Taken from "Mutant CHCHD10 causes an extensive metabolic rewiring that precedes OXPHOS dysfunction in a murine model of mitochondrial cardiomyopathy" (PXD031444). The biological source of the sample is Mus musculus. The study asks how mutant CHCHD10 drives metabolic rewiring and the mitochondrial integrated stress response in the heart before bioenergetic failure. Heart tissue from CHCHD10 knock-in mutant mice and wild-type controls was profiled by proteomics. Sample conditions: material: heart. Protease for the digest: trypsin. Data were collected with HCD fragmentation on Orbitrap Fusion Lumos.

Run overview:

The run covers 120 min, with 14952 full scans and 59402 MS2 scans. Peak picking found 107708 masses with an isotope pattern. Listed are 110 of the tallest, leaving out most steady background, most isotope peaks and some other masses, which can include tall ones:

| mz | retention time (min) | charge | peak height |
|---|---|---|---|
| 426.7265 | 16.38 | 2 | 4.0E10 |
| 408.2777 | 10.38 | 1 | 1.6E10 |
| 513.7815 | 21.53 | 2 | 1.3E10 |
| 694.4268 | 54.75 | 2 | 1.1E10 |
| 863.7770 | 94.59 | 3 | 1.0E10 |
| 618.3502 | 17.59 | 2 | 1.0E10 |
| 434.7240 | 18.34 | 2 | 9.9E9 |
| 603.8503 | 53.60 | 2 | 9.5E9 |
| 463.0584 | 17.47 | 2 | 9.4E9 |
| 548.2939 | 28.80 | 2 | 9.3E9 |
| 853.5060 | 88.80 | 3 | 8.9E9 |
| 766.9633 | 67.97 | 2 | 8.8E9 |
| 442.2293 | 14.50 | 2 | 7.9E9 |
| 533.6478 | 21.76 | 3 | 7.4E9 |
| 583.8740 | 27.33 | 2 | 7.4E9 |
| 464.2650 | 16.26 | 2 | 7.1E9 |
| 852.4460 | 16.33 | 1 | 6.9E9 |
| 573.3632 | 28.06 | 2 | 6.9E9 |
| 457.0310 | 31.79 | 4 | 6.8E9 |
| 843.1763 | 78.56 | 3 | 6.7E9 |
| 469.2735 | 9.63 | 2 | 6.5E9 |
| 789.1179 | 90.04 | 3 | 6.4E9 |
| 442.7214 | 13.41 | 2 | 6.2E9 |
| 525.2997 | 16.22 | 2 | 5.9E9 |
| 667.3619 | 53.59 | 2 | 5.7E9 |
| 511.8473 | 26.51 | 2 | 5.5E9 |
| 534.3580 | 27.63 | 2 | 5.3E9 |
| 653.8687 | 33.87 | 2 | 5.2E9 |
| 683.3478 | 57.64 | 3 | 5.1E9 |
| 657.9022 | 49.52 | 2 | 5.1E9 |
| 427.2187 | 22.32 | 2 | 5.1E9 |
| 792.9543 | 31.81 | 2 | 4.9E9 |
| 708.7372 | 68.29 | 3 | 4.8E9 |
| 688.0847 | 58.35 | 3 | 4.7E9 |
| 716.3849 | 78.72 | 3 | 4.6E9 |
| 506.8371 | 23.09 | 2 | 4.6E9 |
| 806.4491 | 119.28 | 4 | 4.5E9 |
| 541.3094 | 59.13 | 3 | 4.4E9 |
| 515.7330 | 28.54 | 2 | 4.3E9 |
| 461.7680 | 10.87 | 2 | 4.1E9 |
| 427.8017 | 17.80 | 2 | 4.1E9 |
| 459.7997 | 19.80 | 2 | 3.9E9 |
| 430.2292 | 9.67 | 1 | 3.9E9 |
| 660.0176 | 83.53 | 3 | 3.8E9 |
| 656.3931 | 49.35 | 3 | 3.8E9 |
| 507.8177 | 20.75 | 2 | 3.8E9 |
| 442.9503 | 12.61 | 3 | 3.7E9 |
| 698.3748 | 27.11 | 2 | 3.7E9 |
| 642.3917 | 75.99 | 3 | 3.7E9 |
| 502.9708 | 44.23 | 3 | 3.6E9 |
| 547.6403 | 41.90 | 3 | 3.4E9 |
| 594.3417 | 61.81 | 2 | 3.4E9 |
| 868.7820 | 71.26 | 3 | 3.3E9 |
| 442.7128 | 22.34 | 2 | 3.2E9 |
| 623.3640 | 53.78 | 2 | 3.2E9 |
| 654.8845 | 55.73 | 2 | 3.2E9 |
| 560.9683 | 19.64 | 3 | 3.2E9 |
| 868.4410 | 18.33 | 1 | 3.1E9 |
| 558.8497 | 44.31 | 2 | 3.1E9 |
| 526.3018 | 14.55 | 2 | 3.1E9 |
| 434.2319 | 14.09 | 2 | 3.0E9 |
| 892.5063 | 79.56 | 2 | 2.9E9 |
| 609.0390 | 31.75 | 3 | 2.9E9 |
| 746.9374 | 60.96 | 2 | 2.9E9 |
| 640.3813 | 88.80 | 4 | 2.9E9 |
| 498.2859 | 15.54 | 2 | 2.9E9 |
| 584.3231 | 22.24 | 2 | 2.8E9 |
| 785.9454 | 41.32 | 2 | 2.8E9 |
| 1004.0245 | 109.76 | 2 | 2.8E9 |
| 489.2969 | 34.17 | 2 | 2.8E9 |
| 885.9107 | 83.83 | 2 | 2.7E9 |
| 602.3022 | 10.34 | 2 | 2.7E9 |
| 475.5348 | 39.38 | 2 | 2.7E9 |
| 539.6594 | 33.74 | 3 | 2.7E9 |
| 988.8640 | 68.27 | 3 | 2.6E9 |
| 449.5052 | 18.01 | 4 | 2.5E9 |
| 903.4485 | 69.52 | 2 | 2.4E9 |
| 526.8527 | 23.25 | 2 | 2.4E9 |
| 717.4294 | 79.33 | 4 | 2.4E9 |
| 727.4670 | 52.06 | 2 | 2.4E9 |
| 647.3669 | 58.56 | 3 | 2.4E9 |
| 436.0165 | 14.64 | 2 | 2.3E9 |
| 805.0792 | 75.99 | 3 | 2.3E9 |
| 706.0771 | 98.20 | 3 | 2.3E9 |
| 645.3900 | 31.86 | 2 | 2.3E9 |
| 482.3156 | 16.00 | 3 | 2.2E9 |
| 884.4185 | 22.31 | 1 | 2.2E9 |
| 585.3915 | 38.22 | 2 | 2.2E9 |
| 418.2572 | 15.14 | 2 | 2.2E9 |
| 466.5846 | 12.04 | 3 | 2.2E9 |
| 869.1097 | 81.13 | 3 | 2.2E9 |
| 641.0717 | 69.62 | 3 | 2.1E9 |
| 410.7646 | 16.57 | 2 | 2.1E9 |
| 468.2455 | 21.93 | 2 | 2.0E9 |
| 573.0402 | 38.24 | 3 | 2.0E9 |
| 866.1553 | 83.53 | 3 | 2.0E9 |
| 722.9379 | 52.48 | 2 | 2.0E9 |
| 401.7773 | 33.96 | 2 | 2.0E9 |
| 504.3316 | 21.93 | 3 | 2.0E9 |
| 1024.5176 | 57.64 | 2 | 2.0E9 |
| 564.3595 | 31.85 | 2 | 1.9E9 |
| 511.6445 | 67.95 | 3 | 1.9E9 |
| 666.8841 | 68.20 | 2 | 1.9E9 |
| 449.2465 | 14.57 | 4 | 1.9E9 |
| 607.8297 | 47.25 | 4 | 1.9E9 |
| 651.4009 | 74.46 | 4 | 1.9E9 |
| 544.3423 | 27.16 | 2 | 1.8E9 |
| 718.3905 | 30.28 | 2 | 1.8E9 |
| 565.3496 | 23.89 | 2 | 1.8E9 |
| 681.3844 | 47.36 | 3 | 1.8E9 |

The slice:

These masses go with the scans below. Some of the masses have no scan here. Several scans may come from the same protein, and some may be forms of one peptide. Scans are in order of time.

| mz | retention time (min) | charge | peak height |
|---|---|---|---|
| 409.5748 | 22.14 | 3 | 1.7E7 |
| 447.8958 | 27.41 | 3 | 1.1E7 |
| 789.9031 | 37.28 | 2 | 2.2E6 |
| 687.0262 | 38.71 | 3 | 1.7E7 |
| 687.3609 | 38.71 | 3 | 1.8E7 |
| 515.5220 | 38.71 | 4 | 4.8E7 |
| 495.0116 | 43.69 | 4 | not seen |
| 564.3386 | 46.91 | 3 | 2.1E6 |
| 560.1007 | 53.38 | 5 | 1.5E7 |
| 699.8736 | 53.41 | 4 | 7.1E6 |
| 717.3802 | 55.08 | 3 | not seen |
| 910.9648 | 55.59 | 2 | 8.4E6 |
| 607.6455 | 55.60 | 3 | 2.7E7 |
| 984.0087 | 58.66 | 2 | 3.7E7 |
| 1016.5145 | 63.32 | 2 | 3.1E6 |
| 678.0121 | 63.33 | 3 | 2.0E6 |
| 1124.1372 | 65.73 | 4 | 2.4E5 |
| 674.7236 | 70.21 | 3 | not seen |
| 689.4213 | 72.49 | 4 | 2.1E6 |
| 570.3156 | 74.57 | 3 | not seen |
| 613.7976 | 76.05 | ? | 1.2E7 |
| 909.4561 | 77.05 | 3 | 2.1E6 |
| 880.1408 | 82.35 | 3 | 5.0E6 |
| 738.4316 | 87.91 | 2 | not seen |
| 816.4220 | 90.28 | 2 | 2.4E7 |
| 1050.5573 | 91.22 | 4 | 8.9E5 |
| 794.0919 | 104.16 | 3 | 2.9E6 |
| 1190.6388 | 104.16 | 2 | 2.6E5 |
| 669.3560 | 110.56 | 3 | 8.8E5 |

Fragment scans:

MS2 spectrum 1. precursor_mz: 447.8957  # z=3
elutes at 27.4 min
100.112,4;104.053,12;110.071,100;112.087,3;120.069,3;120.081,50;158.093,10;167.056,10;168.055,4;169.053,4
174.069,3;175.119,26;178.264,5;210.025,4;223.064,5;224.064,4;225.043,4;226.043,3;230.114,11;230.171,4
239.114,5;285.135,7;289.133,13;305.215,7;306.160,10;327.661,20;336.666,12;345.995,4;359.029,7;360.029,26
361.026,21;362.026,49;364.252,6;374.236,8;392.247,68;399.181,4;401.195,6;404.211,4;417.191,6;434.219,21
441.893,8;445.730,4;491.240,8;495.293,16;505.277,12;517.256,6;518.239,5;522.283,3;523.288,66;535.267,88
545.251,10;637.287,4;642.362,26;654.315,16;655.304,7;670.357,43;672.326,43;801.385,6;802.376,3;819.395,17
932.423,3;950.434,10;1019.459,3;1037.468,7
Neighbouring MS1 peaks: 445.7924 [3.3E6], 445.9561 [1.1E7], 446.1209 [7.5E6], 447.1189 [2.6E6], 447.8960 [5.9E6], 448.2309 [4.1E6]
Identified fragments: 104.053 = immonium M, 110.071 = immonium H, 112.087 = immonium R-NH3, 120.081 = immonium F, 158.093 = y1-NH3, 175.119 = y1, 230.114 = TQ internal, 239.114 = HT internal, 285.135 = FH internal, 289.133 = y2-NH3, 305.215 = tag ion, 306.160 = y2, 327.661 = y5-H2O++, 336.666 = y5++, 364.252 = a1, 392.247 = b1, 401.195 = y6-H2O++, 404.211 = b4++, 417.191 = y3-NH3, 434.219 = y3, 441.893 = precursor-H2O+++, 445.730 = b5-H2O++, 495.293 = a2, 505.277 = b2-H2O, 517.256 = y4-H2O, 518.239 = y4-NH3, 523.288 = b2, 535.267 = y4, 642.362 = a3, 654.315 = y5-H2O, 655.304 = y5-NH3, 670.357 = b3, 672.326 = y5, 801.385 = y6-H2O, 819.395 = y6, 932.423 = y7-H2O, 950.434 = y7
First choice: [+304.2071]-SMFHTQMR
Confidence: firm

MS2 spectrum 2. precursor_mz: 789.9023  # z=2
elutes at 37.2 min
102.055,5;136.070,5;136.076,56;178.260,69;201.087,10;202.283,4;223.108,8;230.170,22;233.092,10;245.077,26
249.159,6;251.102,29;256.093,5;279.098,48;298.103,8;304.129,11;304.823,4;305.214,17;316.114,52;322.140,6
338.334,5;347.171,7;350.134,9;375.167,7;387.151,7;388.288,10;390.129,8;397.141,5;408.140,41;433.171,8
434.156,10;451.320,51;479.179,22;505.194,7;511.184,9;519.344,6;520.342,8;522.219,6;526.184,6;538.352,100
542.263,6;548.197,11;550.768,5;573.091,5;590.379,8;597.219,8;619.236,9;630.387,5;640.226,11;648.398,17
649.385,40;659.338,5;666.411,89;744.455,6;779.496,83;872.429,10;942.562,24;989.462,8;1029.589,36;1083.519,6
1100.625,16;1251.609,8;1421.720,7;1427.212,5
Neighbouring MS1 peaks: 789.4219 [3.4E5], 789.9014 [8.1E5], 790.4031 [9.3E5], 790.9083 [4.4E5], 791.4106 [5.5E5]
Identified fragments: 102.055 = immonium E, 136.076 = immonium Y, 201.087 = EA internal, 245.077 = DE internal, 251.102 = a2, 279.098 = b2, 298.103 = DEA-H2O internal, 304.129 = ASY-H2O internal, 305.214 = tag ion, 316.114 = DEA internal, 322.140 = ASY internal, 387.151 = DEAA internal, 390.129 = b3-H2O, 408.140 = b3, 451.320 = y1, 479.179 = b4, 520.342 = y2-H2O, 538.352 = y2, 619.236 = b6-H2O, 648.398 = y3-H2O, 649.385 = y3-NH3, 666.411 = y3, 779.496 = y4, 942.562 = y5, 1029.589 = y6, 1100.625 = y7
First choice: YDEAASYIQSK[+304.2071]
Confidence: firm

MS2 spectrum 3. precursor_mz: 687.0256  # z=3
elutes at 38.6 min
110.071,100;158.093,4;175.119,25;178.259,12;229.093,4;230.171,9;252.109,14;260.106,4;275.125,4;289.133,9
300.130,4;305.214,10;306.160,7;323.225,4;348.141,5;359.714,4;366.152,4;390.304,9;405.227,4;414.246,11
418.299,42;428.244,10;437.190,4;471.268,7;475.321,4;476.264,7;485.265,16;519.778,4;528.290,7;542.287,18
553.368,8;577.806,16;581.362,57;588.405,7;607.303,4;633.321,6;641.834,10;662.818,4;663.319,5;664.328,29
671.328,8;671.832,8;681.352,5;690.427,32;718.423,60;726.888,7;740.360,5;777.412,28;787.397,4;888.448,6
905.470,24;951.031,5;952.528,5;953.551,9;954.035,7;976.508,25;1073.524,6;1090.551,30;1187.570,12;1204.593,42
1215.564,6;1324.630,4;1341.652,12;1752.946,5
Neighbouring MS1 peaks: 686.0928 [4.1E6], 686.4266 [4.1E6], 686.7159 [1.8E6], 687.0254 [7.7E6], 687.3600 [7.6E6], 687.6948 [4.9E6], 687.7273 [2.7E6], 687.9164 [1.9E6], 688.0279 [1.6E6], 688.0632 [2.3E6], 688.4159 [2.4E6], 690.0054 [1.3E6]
Identified fragments: 110.071 = immonium H, 158.093 = y1-NH3, 175.119 = y1, 229.093 = NN internal, 252.109 = HN internal, 260.106 = GMA internal, 275.125 = HH internal, 289.133 = y2-NH3, 300.130 = NNA internal, 305.214 = tag ion, 306.160 = y2, 359.714 = b3++, 366.152 = HNN internal, 390.304 = a1, 405.227 = y3, 418.299 = b1, 428.244 = b4++, 437.190 = HNNA internal, 476.264 = y4, 485.265 = b5++, 542.287 = b6++, 553.368 = a2, 577.806 = b7++, 581.362 = b2, 607.303 = y5, 633.321 = b8-NH3++, 641.834 = b8++, 662.818 = y12-NH3++, 663.319 = y12-NH3++ M+1, 664.328 = y6, 671.328 = y12++, 671.832 = y12++ M+1, 681.352 = precursor-NH3+++, 690.427 = a3, 718.423 = b3, 726.888 = b10++, 777.412 = y7, 888.448 = y8-NH3, 905.470 = y8, 976.508 = y9, 1073.524 = y10-NH3, 1090.551 = y10, 1187.570 = y11-NH3, 1204.593 = y11, 1324.630 = y12-NH3, 1341.652 = y12
First choice: [+304.2071]-LYHHNNAQLGMAVMR
Confidence: firm

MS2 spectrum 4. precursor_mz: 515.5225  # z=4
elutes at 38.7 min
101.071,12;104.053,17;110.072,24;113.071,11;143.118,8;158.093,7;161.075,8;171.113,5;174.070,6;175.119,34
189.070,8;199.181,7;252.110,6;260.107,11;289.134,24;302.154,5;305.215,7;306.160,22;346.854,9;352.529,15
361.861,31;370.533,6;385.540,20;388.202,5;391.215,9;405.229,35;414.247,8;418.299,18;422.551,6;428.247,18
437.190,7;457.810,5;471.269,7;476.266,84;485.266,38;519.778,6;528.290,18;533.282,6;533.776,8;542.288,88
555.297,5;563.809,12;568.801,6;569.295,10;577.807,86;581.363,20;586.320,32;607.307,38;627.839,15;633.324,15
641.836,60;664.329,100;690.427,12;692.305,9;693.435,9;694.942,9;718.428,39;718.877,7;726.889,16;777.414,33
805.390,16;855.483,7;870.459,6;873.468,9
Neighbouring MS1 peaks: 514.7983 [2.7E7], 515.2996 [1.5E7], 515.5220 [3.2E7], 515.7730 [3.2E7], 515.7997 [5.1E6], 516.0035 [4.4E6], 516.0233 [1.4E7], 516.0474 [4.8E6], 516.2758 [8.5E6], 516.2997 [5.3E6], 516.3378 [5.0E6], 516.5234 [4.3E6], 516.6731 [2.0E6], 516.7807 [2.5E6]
Same neutral mass as scan 3, at another charge and at about the same time. The peaks in common include scan 3's b10++, y1, y2, y3, y4, y5, y6 and y7.
Identified fragments: 101.071 = immonium Q, 104.053 = immonium M, 110.072 = immonium H, 143.118 = LG-CO internal, 158.093 = y1-NH3, 161.075 = GM-CO internal, 171.113 = LG internal, 175.119 = y1, 189.070 = GM internal, 252.110 = HN internal, 260.107 = GMA internal, 289.134 = y2-NH3, 302.154 = LGM internal, 305.215 = tag ion, 306.160 = y2, 361.861 = b6+++, 385.540 = b7+++, 388.202 = y3-NH3, 405.229 = y3, 418.299 = b1, 428.247 = b4++, 437.190 = HNNA internal, 476.266 = y4, 485.266 = b5++, 533.282 = b6-H2O++, 533.776 = b6-NH3++, 542.288 = b6++, 568.801 = b7-H2O++, 569.295 = b7-NH3++, 577.807 = b7++, 581.363 = b2, 607.307 = y5, 633.324 = b8-NH3++, 641.836 = b8++, 664.329 = y6, 690.427 = a3, 718.428 = b3, 726.889 = b10++, 777.414 = y7, 855.483 = b4
First choice: [+304.2071]-LYHHNNAQLGMAVMR
Confidence: firm

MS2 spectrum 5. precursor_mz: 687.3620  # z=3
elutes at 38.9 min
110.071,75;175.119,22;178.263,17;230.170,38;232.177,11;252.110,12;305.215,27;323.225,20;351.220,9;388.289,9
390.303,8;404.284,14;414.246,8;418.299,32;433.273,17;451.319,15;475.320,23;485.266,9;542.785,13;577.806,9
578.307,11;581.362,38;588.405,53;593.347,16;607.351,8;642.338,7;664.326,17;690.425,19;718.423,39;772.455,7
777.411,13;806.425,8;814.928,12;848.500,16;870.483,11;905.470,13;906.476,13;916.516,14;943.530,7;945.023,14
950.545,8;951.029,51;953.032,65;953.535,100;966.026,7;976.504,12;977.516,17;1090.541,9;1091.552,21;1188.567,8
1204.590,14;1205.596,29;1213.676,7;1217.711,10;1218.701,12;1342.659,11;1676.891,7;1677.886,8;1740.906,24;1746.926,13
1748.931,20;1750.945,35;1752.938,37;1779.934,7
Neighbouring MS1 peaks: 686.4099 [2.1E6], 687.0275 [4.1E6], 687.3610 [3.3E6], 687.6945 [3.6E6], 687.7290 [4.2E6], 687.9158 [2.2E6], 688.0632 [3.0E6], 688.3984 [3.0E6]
Identified fragments: 110.071 = immonium H, 175.119 = y1, 305.215 = tag ion, 390.303 = a1, 418.299 = b1, 485.266 = b5++, 577.806 = b7++, 578.307 = b7++ M+1, 581.362 = b2, 664.326 = y6, 690.425 = a3, 718.423 = b3, 777.411 = y7, 905.470 = y8, 906.476 = y8 M+1, 976.504 = y9, 977.516 = y9 M+1, 1090.541 = y10, 1091.552 = y10 M+1, 1204.590 = y11, 1205.596 = y11 M+1
First choice: [+304.2071]-LYHHNNAQLGMAVMR via the M+1 peak
Confidence: firm

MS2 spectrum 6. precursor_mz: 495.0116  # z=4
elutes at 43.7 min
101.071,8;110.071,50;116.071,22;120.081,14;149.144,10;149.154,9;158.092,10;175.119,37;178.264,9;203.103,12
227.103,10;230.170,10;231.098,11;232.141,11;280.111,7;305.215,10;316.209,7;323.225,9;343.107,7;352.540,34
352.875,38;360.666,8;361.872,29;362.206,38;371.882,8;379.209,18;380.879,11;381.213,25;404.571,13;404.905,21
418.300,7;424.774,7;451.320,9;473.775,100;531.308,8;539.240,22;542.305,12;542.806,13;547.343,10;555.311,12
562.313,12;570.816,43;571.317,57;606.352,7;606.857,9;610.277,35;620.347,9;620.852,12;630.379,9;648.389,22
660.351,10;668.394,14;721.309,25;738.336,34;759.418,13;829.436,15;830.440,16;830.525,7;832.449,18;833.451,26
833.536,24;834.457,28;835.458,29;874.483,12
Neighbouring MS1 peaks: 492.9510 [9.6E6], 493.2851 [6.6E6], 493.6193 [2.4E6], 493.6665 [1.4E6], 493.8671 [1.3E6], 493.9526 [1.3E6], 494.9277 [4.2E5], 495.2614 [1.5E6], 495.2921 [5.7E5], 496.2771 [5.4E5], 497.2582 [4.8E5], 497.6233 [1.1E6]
Identified fragments: 101.071 = immonium Q, 110.071 = immonium H, 120.081 = immonium F, 158.092 = y1-NH3, 175.119 = y1, 232.141 = y2, 305.215 = tag ion, 361.872 = b6+++, 362.206 = b6+++ M+1, 379.209 = y3, 380.879 = b7+++, 473.775 = b5++, 539.240 = y4, 542.305 = b6++, 542.806 = b6++ M+1, 570.816 = b7++, 571.317 = b7++ M+1, 610.277 = y5, 620.347 = b8++, 620.852 = b8++ M+1, 721.309 = y6-NH3, 738.336 = y6
First choice: [+304.2071]-RLWADHGVQAC[+57.0215]FGR
Confidence: firm

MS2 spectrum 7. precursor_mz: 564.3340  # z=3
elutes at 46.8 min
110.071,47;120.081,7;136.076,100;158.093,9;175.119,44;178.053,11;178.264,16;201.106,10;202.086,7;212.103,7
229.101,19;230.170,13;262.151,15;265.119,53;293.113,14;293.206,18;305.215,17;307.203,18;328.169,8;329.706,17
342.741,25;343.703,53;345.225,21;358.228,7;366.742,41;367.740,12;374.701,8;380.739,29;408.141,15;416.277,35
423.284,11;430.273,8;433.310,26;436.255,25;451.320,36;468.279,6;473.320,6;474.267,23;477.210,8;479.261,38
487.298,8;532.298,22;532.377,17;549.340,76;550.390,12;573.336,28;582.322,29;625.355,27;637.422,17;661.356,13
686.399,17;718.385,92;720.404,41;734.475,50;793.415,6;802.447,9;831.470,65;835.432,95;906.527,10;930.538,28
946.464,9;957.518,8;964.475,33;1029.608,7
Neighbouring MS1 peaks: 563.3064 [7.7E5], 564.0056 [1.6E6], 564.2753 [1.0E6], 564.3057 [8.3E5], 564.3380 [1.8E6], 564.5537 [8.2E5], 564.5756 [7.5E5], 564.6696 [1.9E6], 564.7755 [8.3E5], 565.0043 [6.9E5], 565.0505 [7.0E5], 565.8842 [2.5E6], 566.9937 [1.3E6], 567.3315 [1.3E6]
Identified fragments: 110.071 = immonium H, 305.215 = tag ion, 343.703 = b3++, 367.740 = y4++, 433.310 = y1-H2O, 436.255 = b1, 451.320 = y1, 479.261 = b6++, 532.377 = y2-H2O, 549.340 = b2, 550.390 = y2, 637.422 = y3, 686.399 = b3, 734.475 = y4, 906.527 = y6, 957.518 = b6
First choice: [+304.2071]-MLHVGDPSVK[+304.2071]
Confidence: firm

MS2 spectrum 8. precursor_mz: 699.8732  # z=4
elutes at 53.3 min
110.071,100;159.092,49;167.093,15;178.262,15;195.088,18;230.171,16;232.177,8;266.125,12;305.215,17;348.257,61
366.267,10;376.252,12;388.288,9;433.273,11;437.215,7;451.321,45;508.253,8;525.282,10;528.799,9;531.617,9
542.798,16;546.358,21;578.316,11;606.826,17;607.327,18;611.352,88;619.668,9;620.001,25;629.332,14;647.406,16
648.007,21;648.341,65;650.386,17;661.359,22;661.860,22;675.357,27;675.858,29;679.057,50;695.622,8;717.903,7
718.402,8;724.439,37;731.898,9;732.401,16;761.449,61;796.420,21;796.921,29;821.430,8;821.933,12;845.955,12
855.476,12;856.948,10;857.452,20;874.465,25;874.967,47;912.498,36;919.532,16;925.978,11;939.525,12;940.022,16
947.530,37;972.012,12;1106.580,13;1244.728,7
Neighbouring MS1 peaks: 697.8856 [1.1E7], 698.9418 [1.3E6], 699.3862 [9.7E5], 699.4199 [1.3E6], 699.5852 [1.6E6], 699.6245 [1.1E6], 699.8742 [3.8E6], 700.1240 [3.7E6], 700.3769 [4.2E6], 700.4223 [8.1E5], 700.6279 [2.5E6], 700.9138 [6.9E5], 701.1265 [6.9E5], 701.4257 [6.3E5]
Identified fragments: 110.071 = immonium H, 159.092 = immonium W, 167.093 = GH-CO internal, 195.088 = GH internal, 266.125 = HAG internal, 305.215 = tag ion, 348.257 = a1, 376.252 = b1, 433.273 = b2, 437.215 = GHIE internal, 451.321 = y1, 525.282 = y6++, 542.798 = b7++, 546.358 = b3, 578.316 = b8++, 606.826 = b9++, 607.327 = b9++ M+1, 611.352 = y2, 647.406 = b4, 648.007 = b16+++, 675.357 = b10++, 675.858 = b10++ M+1, 695.622 = precursor-NH3++++, 724.439 = y3, 731.898 = b11++, 761.449 = b5, 796.420 = b12++, 796.921 = b12++ M+1, 821.430 = y12++, 821.933 = y12++ M+1, 845.955 = b13++, 855.476 = y4, 856.948 = y13++, 857.452 = y13++ M+1, 874.465 = b14++, 874.967 = b14++ M+1, 912.498 = y5, 919.532 = a6, 947.530 = b6, 1106.580 = y7
First choice: [+304.2071]-AGLTNWHAGHIEVGHGMIC[+57.0215]K[+304.2071]
Confidence: firm

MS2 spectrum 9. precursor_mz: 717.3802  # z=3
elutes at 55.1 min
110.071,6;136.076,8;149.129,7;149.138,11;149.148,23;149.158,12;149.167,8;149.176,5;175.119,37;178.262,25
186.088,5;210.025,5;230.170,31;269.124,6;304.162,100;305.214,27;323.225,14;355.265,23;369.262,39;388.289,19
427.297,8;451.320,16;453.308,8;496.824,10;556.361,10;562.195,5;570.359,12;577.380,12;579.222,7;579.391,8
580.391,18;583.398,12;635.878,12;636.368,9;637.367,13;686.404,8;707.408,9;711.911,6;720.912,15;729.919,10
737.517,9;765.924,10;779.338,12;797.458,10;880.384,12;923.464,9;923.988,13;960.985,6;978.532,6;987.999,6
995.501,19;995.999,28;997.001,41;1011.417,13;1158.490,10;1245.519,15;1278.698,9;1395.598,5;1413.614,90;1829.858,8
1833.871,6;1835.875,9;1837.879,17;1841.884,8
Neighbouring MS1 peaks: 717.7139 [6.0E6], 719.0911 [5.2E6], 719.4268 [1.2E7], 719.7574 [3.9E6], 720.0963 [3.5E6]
Identified fragments: 175.119 = y1, 304.162 = y2, 305.214 = tag ion, 369.262 = b1++, 453.308 = b3++, 496.824 = b4++, 562.195 = y4-NH3, 570.359 = b5++, 579.222 = y4, 635.878 = b6++, 686.404 = b7++, 720.912 = b8-H2O++, 729.919 = b8++, 737.517 = b1, 779.338 = y6, 880.384 = y7, 923.988 = b11++, 1011.417 = y8, 1158.490 = y9, 1245.519 = y10, 1395.598 = y12-H2O, 1413.614 = y12
First choice: [+304.2071]-K[+304.2071]PASFMTSIC[+57.0215]DER
Confidence: firm

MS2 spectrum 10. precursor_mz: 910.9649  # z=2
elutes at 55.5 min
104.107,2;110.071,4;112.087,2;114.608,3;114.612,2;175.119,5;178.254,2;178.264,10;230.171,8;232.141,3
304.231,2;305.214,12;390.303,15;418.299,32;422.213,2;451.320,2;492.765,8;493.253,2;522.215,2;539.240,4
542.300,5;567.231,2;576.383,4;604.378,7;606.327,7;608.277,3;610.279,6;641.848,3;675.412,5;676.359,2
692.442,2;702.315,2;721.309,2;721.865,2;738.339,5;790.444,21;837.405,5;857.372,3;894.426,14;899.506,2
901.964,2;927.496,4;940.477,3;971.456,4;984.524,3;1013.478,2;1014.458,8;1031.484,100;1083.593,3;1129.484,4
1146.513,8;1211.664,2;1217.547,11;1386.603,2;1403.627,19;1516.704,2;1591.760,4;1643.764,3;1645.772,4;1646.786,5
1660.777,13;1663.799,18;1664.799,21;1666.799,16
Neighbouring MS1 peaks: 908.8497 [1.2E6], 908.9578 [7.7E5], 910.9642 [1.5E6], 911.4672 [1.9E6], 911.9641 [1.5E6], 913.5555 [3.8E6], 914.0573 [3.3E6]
Against scan 6, this peptide measures about 156.10 Da lighter. The peaks in common include that scan's y1, y2, y4, y5 and y6. Shifted by that mass, divided by the ion's charge: scan 6's b7++ to 492.765 (b6++ here), b8++ to 542.300 (b7++ here).
Identified fragments: 110.071 = immonium H, 112.087 = immonium R-NH3, 175.119 = y1, 232.141 = y2, 305.214 = tag ion, 390.303 = a1, 418.299 = b1, 422.213 = HGVQ internal, 492.765 = b6++, 522.215 = y4-NH3, 539.240 = y4, 542.300 = b7++, 576.383 = a2, 604.378 = b2, 606.327 = b8++, 610.279 = y5, 641.848 = b9++, 675.412 = b3, 702.315 = y12++, 721.309 = y6-NH3, 721.865 = b10++, 738.339 = y6, 790.444 = b4, 837.405 = y7, 894.426 = y8, 899.506 = a5, 901.964 = precursor-H2O++, 927.496 = b5, 984.524 = b6, 1014.458 = y9-NH3, 1031.484 = y9, 1083.593 = b7, 1129.484 = y10-NH3, 1146.513 = y10, 1217.547 = y11, 1386.603 = y12-NH3, 1403.627 = y12
First choice: [+304.2071]-LWADHGVQAC[+57.0215]FGR
Confidence: firm

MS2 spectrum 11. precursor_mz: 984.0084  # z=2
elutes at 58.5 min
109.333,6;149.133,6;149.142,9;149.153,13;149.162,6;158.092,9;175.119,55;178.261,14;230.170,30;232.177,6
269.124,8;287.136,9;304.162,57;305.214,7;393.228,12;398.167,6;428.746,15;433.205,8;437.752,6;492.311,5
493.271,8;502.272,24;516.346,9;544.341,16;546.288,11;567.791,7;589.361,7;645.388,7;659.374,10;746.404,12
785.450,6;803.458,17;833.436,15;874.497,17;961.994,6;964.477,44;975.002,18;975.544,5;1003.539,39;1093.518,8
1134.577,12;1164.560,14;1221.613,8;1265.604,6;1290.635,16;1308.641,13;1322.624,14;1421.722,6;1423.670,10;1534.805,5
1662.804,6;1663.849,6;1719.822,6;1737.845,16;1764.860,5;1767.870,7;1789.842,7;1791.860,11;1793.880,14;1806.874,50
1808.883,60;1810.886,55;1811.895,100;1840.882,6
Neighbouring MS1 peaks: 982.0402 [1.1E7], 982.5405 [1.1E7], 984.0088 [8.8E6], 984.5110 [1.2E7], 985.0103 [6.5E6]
Identified fragments: none made
First choice: no confident match

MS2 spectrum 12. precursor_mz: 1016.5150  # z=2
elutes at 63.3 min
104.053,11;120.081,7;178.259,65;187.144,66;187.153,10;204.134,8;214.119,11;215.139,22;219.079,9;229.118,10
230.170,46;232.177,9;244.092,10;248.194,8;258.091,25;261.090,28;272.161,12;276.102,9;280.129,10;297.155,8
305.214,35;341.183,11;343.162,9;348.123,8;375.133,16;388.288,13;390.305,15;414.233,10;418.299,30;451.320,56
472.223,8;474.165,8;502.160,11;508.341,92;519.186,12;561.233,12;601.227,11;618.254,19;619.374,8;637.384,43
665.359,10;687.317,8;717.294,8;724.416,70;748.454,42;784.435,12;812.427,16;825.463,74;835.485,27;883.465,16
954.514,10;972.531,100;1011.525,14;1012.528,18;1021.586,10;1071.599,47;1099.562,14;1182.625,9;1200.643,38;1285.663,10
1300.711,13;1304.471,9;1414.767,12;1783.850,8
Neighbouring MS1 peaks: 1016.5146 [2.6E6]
Identified fragments: 104.053 = immonium M, 120.081 = immonium F, 187.144 = a2, 214.119 = NV internal, 215.139 = b2, 219.079 = SM internal, 229.118 = VE internal, 244.092 = EN internal, 258.091 = GSM-H2O internal, 261.090 = ME internal, 272.161 = b3, 276.102 = GSM internal, 305.214 = tag ion, 341.183 = b4-H2O, 343.162 = ENV internal, 348.123 = SME internal, 375.133 = MEN internal, 451.320 = y1, 472.223 = b5-H2O, 508.341 = y2, 619.374 = y3-H2O, 637.384 = y3, 724.416 = y4, 825.463 = y5, 954.514 = y6-H2O, 972.531 = y6, 1071.599 = y7, 1182.625 = y8-H2O, 1200.643 = y8
First choice: TIGSMENVEVFTSEGK[+304.2071]
Confidence: firm

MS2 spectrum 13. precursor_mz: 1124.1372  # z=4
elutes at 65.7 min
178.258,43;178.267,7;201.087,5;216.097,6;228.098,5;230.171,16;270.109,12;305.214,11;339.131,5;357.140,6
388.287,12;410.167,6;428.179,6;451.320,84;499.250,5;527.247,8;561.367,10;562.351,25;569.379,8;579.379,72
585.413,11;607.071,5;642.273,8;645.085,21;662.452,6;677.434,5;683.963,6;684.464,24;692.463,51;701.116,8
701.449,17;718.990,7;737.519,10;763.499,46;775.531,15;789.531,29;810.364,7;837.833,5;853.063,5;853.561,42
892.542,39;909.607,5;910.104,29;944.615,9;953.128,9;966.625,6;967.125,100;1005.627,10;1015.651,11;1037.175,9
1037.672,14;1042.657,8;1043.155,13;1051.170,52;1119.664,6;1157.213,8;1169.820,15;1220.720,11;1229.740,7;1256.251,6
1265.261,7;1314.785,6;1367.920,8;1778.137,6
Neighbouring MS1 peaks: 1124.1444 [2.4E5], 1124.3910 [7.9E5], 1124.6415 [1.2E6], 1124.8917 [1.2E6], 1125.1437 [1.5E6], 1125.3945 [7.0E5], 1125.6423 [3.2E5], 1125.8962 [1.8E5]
Identified fragments: 201.087 = AE internal, 216.097 = TN internal, 270.109 = PDG internal, 305.214 = tag ion, 357.140 = PDGS internal, 428.179 = PDGSA internal, 451.320 = y1, 527.247 = PDGSAV internal, 561.367 = y2-H2O, 562.351 = y2-NH3, 569.379 = b7+++, 579.379 = y2, 585.413 = b2++, 607.071 = b8+++, 645.085 = b9+++, 677.434 = b10+++, 684.464 = b4++, 692.463 = y3, 701.116 = b11+++, 701.449 = b11+++ M+1, 737.519 = b1, 763.499 = y4, 789.531 = b6++, 853.561 = b7++, 892.542 = y5, 910.104 = b8++, 967.125 = b9++, 1005.627 = y6, 1015.651 = b10++, 1042.657 = b11-NH3++, 1043.155 = b11-NH3++ M+1, 1051.170 = b11++, 1119.664 = y7, 1157.213 = b13++, 1169.820 = b2, 1220.720 = y8, 1256.251 = b16-NH3++, 1367.920 = b4
First choice: [+304.2071]-K[+304.2071]K[+304.2071]PTPIQLNPAPDGSAVNGTSSAETNLEALQK[+304.2071]
Confidence: firm

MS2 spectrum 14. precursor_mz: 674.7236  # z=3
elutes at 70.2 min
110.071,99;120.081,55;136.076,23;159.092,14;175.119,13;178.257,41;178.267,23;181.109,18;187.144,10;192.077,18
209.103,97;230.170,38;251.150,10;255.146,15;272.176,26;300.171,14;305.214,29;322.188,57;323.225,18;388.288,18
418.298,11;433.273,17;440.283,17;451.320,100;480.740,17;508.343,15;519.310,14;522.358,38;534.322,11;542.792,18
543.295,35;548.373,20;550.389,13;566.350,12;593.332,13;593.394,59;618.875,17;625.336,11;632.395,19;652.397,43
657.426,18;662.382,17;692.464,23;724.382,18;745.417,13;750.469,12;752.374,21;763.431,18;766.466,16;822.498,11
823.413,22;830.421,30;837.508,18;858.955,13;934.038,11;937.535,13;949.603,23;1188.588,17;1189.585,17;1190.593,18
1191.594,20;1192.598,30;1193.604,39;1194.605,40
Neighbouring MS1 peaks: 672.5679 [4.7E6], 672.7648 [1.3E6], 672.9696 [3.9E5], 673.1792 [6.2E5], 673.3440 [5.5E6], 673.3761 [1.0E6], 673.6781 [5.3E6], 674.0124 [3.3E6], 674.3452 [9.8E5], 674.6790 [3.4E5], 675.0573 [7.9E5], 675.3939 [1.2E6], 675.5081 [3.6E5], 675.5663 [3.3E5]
Identified fragments: 110.071 = immonium H, 181.109 = a2, 209.103 = b2, 305.214 = tag ion, 322.188 = b3, 451.320 = y1, 480.740 = b9++, 522.358 = y2, 593.394 = y3, 692.464 = y4, 724.382 = a7, 752.374 = b7, 823.413 = b8, 949.603 = y7
First choice: AHLLADMAHISGLVAAK[+304.2071]
Confidence: firm

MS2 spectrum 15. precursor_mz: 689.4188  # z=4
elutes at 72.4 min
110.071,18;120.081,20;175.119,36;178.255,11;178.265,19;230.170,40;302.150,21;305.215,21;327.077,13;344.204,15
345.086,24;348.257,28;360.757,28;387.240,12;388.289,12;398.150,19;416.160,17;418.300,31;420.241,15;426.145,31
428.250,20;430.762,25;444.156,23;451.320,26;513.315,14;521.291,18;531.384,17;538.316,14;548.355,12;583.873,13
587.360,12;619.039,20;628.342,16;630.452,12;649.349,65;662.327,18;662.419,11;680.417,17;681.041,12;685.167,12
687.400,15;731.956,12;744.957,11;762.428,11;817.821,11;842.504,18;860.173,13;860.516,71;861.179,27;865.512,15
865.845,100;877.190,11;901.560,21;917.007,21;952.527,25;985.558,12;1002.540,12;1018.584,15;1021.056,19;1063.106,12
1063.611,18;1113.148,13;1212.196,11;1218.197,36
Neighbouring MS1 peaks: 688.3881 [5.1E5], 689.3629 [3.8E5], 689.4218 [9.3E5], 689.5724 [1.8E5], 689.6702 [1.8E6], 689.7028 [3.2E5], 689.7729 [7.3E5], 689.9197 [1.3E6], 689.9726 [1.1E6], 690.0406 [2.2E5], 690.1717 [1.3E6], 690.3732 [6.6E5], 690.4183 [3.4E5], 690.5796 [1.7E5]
Identified fragments: 175.119 = y1, 305.215 = tag ion, 360.757 = y3++, 418.300 = b1, 531.384 = b2, 630.452 = b3, 685.167 = precursor-NH3++++, 731.956 = b8++, 901.560 = b6, 1063.106 = y13++, 1063.611 = y13++ M+1
First choice: [+304.2071]-LLVGVDEK[+304.2071]LNTEDIK[+304.2071]R
Confidence: good

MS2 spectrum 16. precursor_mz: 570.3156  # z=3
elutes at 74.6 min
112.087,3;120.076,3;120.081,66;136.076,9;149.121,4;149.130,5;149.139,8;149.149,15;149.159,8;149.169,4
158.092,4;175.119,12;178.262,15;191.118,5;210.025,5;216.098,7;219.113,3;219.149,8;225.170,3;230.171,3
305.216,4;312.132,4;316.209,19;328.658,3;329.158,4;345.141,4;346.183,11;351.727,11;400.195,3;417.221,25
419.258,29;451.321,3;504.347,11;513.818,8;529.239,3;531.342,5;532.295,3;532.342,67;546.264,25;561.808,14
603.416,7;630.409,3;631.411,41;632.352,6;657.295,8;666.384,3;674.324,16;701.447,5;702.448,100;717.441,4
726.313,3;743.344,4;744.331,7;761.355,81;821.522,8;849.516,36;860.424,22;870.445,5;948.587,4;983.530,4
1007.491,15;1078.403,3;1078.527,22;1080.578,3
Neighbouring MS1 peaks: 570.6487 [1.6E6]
Identified fragments: 112.087 = immonium R-NH3, 120.081 = immonium F, 158.092 = y1-NH3, 175.119 = y1, 191.118 = AF-CO internal, 216.098 = SQ internal, 219.113 = AF internal, 305.216 = tag ion, 328.658 = y6-H2O++, 329.158 = y3-NH3, 345.141 = SQE internal, 346.183 = y3, 400.195 = y4-NH3, 417.221 = y4, 419.258 = b1, 504.347 = a2, 529.239 = y5-NH3, 532.342 = b2, 546.264 = y5, 603.416 = a3, 631.411 = b3, 657.295 = y6-NH3, 674.324 = y6, 702.448 = b4, 743.344 = y7-H2O, 744.331 = y7-NH3, 761.355 = y7, 821.522 = a5, 849.516 = b5, 860.424 = y8, 948.587 = b6, 1007.491 = y9, 1078.527 = y10
First choice: [+304.2071]-NLVAFVSQEAGNR
Confidence: firm

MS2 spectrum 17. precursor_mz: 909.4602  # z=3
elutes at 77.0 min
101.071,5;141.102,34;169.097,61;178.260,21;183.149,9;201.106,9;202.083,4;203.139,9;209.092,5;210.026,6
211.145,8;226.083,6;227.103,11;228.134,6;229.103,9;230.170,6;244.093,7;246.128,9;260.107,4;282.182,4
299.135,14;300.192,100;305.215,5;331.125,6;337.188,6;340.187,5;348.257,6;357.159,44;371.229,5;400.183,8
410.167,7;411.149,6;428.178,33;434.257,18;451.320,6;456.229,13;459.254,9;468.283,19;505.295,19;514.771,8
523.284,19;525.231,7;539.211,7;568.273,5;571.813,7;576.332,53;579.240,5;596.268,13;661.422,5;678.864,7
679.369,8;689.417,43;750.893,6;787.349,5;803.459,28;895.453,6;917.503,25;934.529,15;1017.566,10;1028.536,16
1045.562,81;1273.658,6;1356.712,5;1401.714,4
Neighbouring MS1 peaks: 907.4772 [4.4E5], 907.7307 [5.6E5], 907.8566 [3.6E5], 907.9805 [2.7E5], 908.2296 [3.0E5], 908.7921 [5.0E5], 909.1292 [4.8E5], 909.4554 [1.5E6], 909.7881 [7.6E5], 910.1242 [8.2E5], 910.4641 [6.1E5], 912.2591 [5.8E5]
Identified fragments: 101.071 = immonium Q, 141.102 = PA-CO internal, 169.097 = PA internal, 201.106 = PM-CO internal, 202.083 = SN internal, 203.139 = y2, 209.092 = EP-H2O internal, 226.083 = NE-H2O internal, 227.103 = EP internal, 228.134 = LN internal, 229.103 = PM internal, 244.093 = NE internal, 260.107 = MQ internal, 282.182 = y3-H2O, 299.135 = PSN internal, 300.192 = y3, 305.215 = tag ion, 331.125 = SNE internal, 337.188 = PAPA internal, 357.159 = QPM internal, 371.229 = y4, 428.178 = EPSN internal, 434.257 = b1, 456.229 = PMQV internal, 468.283 = y5, 505.295 = b2, 525.231 = PSNEP internal, 576.332 = b3, 596.268 = PSNEPA internal, 661.422 = a4, 689.417 = b4, 803.459 = b5, 895.453 = y9, 917.503 = b6, 1017.566 = a7, 1028.536 = b7-NH3, 1045.562 = b7, 1273.658 = b9, 1401.714 = b10
First choice: [+304.2071]-EAALNNQPMQVMAEPSNEPAPAL
Confidence: good

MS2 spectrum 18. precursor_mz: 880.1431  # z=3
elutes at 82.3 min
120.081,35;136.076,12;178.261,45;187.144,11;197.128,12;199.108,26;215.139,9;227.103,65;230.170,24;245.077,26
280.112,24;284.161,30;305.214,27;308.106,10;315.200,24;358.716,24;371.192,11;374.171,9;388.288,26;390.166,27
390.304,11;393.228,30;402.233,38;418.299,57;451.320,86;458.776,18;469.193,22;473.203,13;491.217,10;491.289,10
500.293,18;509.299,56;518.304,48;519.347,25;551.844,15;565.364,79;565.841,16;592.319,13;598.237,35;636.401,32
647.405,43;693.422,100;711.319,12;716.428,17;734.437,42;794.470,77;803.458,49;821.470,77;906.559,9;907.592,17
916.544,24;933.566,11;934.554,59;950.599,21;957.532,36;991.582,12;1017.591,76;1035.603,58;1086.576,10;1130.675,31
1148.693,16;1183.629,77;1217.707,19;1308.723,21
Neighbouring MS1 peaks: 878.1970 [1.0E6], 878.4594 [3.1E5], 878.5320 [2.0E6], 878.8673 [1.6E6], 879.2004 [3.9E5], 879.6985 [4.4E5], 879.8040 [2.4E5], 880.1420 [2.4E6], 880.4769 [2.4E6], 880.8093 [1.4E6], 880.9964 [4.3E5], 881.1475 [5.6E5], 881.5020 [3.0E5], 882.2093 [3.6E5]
Identified fragments: 120.081 = immonium F, 136.076 = immonium Y, 187.144 = LT-CO internal, 197.128 = LT-H2O internal, 199.108 = PE-CO internal, 215.139 = LT internal, 227.103 = PE internal, 280.112 = C[+57.0215]F-CO internal, 305.214 = tag ion, 308.106 = C[+57.0215]F internal, 374.171 = FPE internal, 390.166 = PEY internal, 390.304 = a1, 418.299 = b1, 451.320 = y1, 491.217 = PEYT internal, 519.347 = b2, 565.364 = y2, 592.319 = y8++, 636.401 = y3, 647.405 = b3, 693.422 = y4, 716.428 = b4-H2O, 734.437 = b4, 794.470 = y5, 803.458 = b5-H2O, 821.470 = b5, 906.559 = a6, 916.544 = b6-H2O, 934.554 = b6, 957.532 = y6, 1017.591 = b7-H2O, 1035.603 = b7, 1086.576 = y7, 1130.675 = b8-H2O, 1148.693 = b8, 1183.629 = y8, 1308.723 = b9
First choice: [+304.2071]-ITQSSLTIC[+57.0215]FPEYTGANK[+304.2071]
Confidence: firm

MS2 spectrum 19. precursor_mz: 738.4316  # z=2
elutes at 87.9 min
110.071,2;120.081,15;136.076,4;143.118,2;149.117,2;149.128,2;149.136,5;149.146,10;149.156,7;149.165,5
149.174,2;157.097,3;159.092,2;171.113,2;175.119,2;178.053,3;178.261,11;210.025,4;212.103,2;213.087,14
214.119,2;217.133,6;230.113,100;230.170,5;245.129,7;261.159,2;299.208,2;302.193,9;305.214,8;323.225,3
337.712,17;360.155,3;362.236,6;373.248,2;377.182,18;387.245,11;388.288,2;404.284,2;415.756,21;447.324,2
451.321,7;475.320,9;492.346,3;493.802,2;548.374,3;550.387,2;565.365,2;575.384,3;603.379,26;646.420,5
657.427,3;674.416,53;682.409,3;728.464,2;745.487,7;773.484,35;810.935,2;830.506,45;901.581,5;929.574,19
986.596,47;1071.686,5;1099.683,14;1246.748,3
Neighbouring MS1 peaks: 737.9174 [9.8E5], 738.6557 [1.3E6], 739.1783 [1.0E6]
Identified fragments: 120.081 = immonium F, 143.118 = AV-CO internal, 157.097 = VG internal, 171.113 = AV internal, 212.103 = y2-H2O, 213.087 = y2-NH3, 214.119 = GVG internal, 217.133 = FP-CO internal, 230.113 = y2, 245.129 = FP internal, 261.159 = IF internal, 305.214 = tag ion, 360.155 = y3-NH3, 362.236 = b1, 377.182 = y3, 447.324 = a2, 475.320 = b2, 575.384 = a3, 603.379 = b3, 646.420 = a4, 674.416 = b4, 745.487 = a5, 773.484 = b5, 830.506 = b6, 901.581 = a7, 929.574 = b7, 986.596 = b8, 1071.686 = a9, 1099.683 = b9, 1246.748 = b10
First choice: [+304.2071]-GLQAVGVGIFPN
Confidence: firm

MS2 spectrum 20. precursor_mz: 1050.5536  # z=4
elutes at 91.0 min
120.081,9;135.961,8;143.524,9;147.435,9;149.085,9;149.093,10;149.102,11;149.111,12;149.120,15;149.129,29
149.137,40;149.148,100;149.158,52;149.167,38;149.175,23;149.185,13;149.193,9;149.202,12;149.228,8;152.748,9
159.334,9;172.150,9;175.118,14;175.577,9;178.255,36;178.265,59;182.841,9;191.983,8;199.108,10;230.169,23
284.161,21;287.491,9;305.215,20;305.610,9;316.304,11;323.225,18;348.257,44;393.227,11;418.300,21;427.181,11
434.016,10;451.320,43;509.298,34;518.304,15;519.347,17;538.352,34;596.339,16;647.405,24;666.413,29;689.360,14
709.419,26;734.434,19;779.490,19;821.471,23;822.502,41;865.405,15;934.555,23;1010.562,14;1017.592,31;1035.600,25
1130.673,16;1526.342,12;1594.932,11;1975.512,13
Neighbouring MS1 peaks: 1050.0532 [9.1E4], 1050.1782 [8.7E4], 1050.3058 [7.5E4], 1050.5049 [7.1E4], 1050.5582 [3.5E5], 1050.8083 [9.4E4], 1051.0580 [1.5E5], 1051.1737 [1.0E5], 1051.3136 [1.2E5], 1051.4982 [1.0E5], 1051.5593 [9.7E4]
Identified fragments: 120.081 = immonium F, 305.215 = tag ion, 418.300 = b1, 451.320 = y1, 519.347 = b2, 538.352 = y2, 647.405 = b3, 666.413 = y3, 734.434 = b4, 779.490 = y4, 821.471 = b5, 934.555 = b6, 1017.592 = b7-H2O, 1035.600 = b7, 1130.673 = b8-H2O
First choice: [+304.2071]-ITQSSLTIC[+57.0215]FPEYTGANK[+304.2071]YDEAASYIQSK[+304.2071] via the M+1 peak
Confidence: good

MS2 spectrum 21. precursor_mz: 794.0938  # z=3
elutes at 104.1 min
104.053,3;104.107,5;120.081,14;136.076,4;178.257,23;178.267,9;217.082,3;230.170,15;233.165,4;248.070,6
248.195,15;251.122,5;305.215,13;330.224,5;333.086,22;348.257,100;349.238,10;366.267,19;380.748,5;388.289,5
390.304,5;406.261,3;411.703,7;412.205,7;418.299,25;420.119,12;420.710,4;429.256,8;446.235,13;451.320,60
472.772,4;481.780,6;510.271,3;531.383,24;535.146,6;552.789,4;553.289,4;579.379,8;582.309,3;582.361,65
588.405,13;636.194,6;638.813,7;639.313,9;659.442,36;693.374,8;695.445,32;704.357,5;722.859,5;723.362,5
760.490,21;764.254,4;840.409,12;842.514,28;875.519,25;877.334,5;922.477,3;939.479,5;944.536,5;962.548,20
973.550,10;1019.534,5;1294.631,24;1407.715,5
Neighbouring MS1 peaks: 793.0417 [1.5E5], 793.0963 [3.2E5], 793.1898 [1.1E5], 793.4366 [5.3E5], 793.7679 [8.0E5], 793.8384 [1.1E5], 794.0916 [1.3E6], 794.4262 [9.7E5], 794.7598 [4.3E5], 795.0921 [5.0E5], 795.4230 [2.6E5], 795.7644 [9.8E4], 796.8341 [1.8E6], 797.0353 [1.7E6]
Identified fragments: 104.053 = immonium M, 120.081 = immonium F, 217.082 = TD internal, 248.070 = SC[+57.0215] internal, 305.215 = tag ion, 333.086 = C[+57.0215]GD internal, 390.304 = a1, 418.299 = b1, 420.119 = DSC[+57.0215]G internal, 451.320 = y1, 531.383 = b2, 582.361 = y2, 588.405 = b3, 659.442 = b4, 695.445 = y3, 760.490 = b5, 842.514 = y4, 875.519 = b6, 944.536 = b7-H2O, 962.548 = b7, 973.550 = y5, 1294.631 = b10, 1407.715 = b11
First choice: [+304.2071]-IIGATDSC[+57.0215]GDLMFLMK[+304.2071]
Confidence: firm

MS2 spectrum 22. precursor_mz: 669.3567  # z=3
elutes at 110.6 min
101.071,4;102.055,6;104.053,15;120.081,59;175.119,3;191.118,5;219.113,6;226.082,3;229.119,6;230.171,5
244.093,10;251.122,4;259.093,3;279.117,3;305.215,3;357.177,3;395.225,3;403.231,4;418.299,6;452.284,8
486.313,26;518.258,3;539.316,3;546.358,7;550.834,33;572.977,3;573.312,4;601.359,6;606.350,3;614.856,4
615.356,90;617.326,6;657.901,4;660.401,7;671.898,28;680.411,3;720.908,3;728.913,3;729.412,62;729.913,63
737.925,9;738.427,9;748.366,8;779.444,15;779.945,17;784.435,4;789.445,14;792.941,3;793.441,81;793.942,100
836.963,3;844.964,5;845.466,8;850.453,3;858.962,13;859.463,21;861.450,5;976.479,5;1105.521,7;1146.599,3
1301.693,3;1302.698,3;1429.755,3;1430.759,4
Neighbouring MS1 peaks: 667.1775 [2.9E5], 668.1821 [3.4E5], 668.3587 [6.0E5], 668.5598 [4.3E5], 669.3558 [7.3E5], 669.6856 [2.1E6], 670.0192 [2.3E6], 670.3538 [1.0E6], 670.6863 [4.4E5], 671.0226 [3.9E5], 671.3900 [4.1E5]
Identified fragments: 101.071 = immonium Q, 102.055 = immonium E, 175.119 = y1, 305.215 = tag ion, 418.299 = b1, 546.358 = b2, 660.401 = b3, 789.445 = b4
First choice: [+304.2071]-LQNEDVQRAAC[+57.0215]GALR via the M+1 peak
Confidence: tentative
Alternatives: [+304.2071]-LQNEDVQ[+0.9840]RAAC[+57.0215]GALR (speculative)
The extra dalton could be deamidation or an isotope peak.

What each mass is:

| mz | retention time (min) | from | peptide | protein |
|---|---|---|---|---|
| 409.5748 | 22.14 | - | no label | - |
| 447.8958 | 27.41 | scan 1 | [+304.2071]-SMFHTQMR | Smyd1 |
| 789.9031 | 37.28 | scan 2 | YDEAASYIQSK[+304.2071] | Gnai2 |
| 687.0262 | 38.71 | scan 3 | [+304.2071]-LYHHNNAQLGMAVMR | Smyd1 |
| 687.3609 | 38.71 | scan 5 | [+304.2071]-LYHHNNAQLGMAVMR via the M+1 peak | Smyd1 |
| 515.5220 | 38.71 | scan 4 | [+304.2071]-LYHHNNAQLGMAVMR | Smyd1 |
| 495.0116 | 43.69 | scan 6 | [+304.2071]-RLWADHGVQAC[+57.0215]FGR | Gnai2 |
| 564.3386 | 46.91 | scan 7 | [+304.2071]-MLHVGDPSVK[+304.2071] | Pkp2 |
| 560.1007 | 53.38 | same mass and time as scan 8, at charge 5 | [+304.2071]-AGLTNWHAGHIEVGHGMIC[+57.0215]K[+304.2071] | Smyd1 |
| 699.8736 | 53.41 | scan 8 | [+304.2071]-AGLTNWHAGHIEVGHGMIC[+57.0215]K[+304.2071] | Smyd1 |
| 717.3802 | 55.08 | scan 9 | [+304.2071]-K[+304.2071]PASFMTSIC[+57.0215]DER | Acly |
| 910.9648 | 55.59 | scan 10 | [+304.2071]-LWADHGVQAC[+57.0215]FGR | Gnai2 |
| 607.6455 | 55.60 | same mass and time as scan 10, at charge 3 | [+304.2071]-LWADHGVQAC[+57.0215]FGR | Gnai2 |
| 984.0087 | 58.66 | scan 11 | no label | - |
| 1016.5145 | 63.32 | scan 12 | TIGSMENVEVFTSEGK[+304.2071] | Smyd1 |
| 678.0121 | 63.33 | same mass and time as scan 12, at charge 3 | TIGSMENVEVFTSEGK[+304.2071] | Smyd1 |
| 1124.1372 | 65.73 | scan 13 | [+304.2071]-K[+304.2071]K[+304.2071]PTPIQLNPAPDGSAVNGTSSAETNLEALQK[+304.2071] | Map2k1 |
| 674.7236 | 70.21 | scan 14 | AHLLADMAHISGLVAAK[+304.2071] | Shmt2 |
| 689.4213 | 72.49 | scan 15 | [+304.2071]-LLVGVDEK[+304.2071]LNTEDIK[+304.2071]R | Acly |
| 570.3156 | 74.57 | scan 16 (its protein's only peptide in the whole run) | [+304.2071]-NLVAFVSQEAGNR | Psmg3 (rests on one peptide) |
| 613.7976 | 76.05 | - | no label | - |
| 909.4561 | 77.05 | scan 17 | [+304.2071]-EAALNNQPMQVMAEPSNEPAPAL | Smyd1 |
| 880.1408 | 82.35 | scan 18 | [+304.2071]-ITQSSLTIC[+57.0215]FPEYTGANK[+304.2071] | Gnai2 |
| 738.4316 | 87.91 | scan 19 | [+304.2071]-GLQAVGVGIFPN | Smyd1 |
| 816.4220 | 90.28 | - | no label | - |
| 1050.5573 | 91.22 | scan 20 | [+304.2071]-ITQSSLTIC[+57.0215]FPEYTGANK[+304.2071]YDEAASYIQSK[+304.2071] via the M+1 peak | Gnai2 |
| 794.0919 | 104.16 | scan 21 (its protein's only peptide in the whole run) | [+304.2071]-IIGATDSC[+57.0215]GDLMFLMK[+304.2071] | Cbx5 (rests on one peptide) |
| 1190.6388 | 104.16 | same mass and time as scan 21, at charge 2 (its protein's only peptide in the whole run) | [+304.2071]-IIGATDSC[+57.0215]GDLMFLMK[+304.2071] | Cbx5 (rests on one peptide) |
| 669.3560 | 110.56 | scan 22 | [+304.2071]-LQNEDVQRAAC[+57.0215]GALR via the M+1 peak (only a guess) | Pkp2, if the peptide is right |

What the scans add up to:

- Scans 1, 3, 4, 5, 8, 12, 17 and 19: 6 peptides of Histone-lysine N-methyltransferase Smyd1 (Smyd1, P97443). These scans cover residues 2-17, 189-200, 226-233, 384-418 and 463-485 of its 490 residues.
- Scans 2, 6, 10, 18 and 20: 5 peptides of Guanine nucleotide-binding protein G(i) subunit alpha-2 (Gnai2, P08752). These scans cover residues 130-143 and 279-307 of its 355 residues.
- Scans 9 and 15: 2 peptides of ATP-citrate synthase (Acly, Q91V92). These scans cover residues 152-167 and 826-838 of its 1091 residues.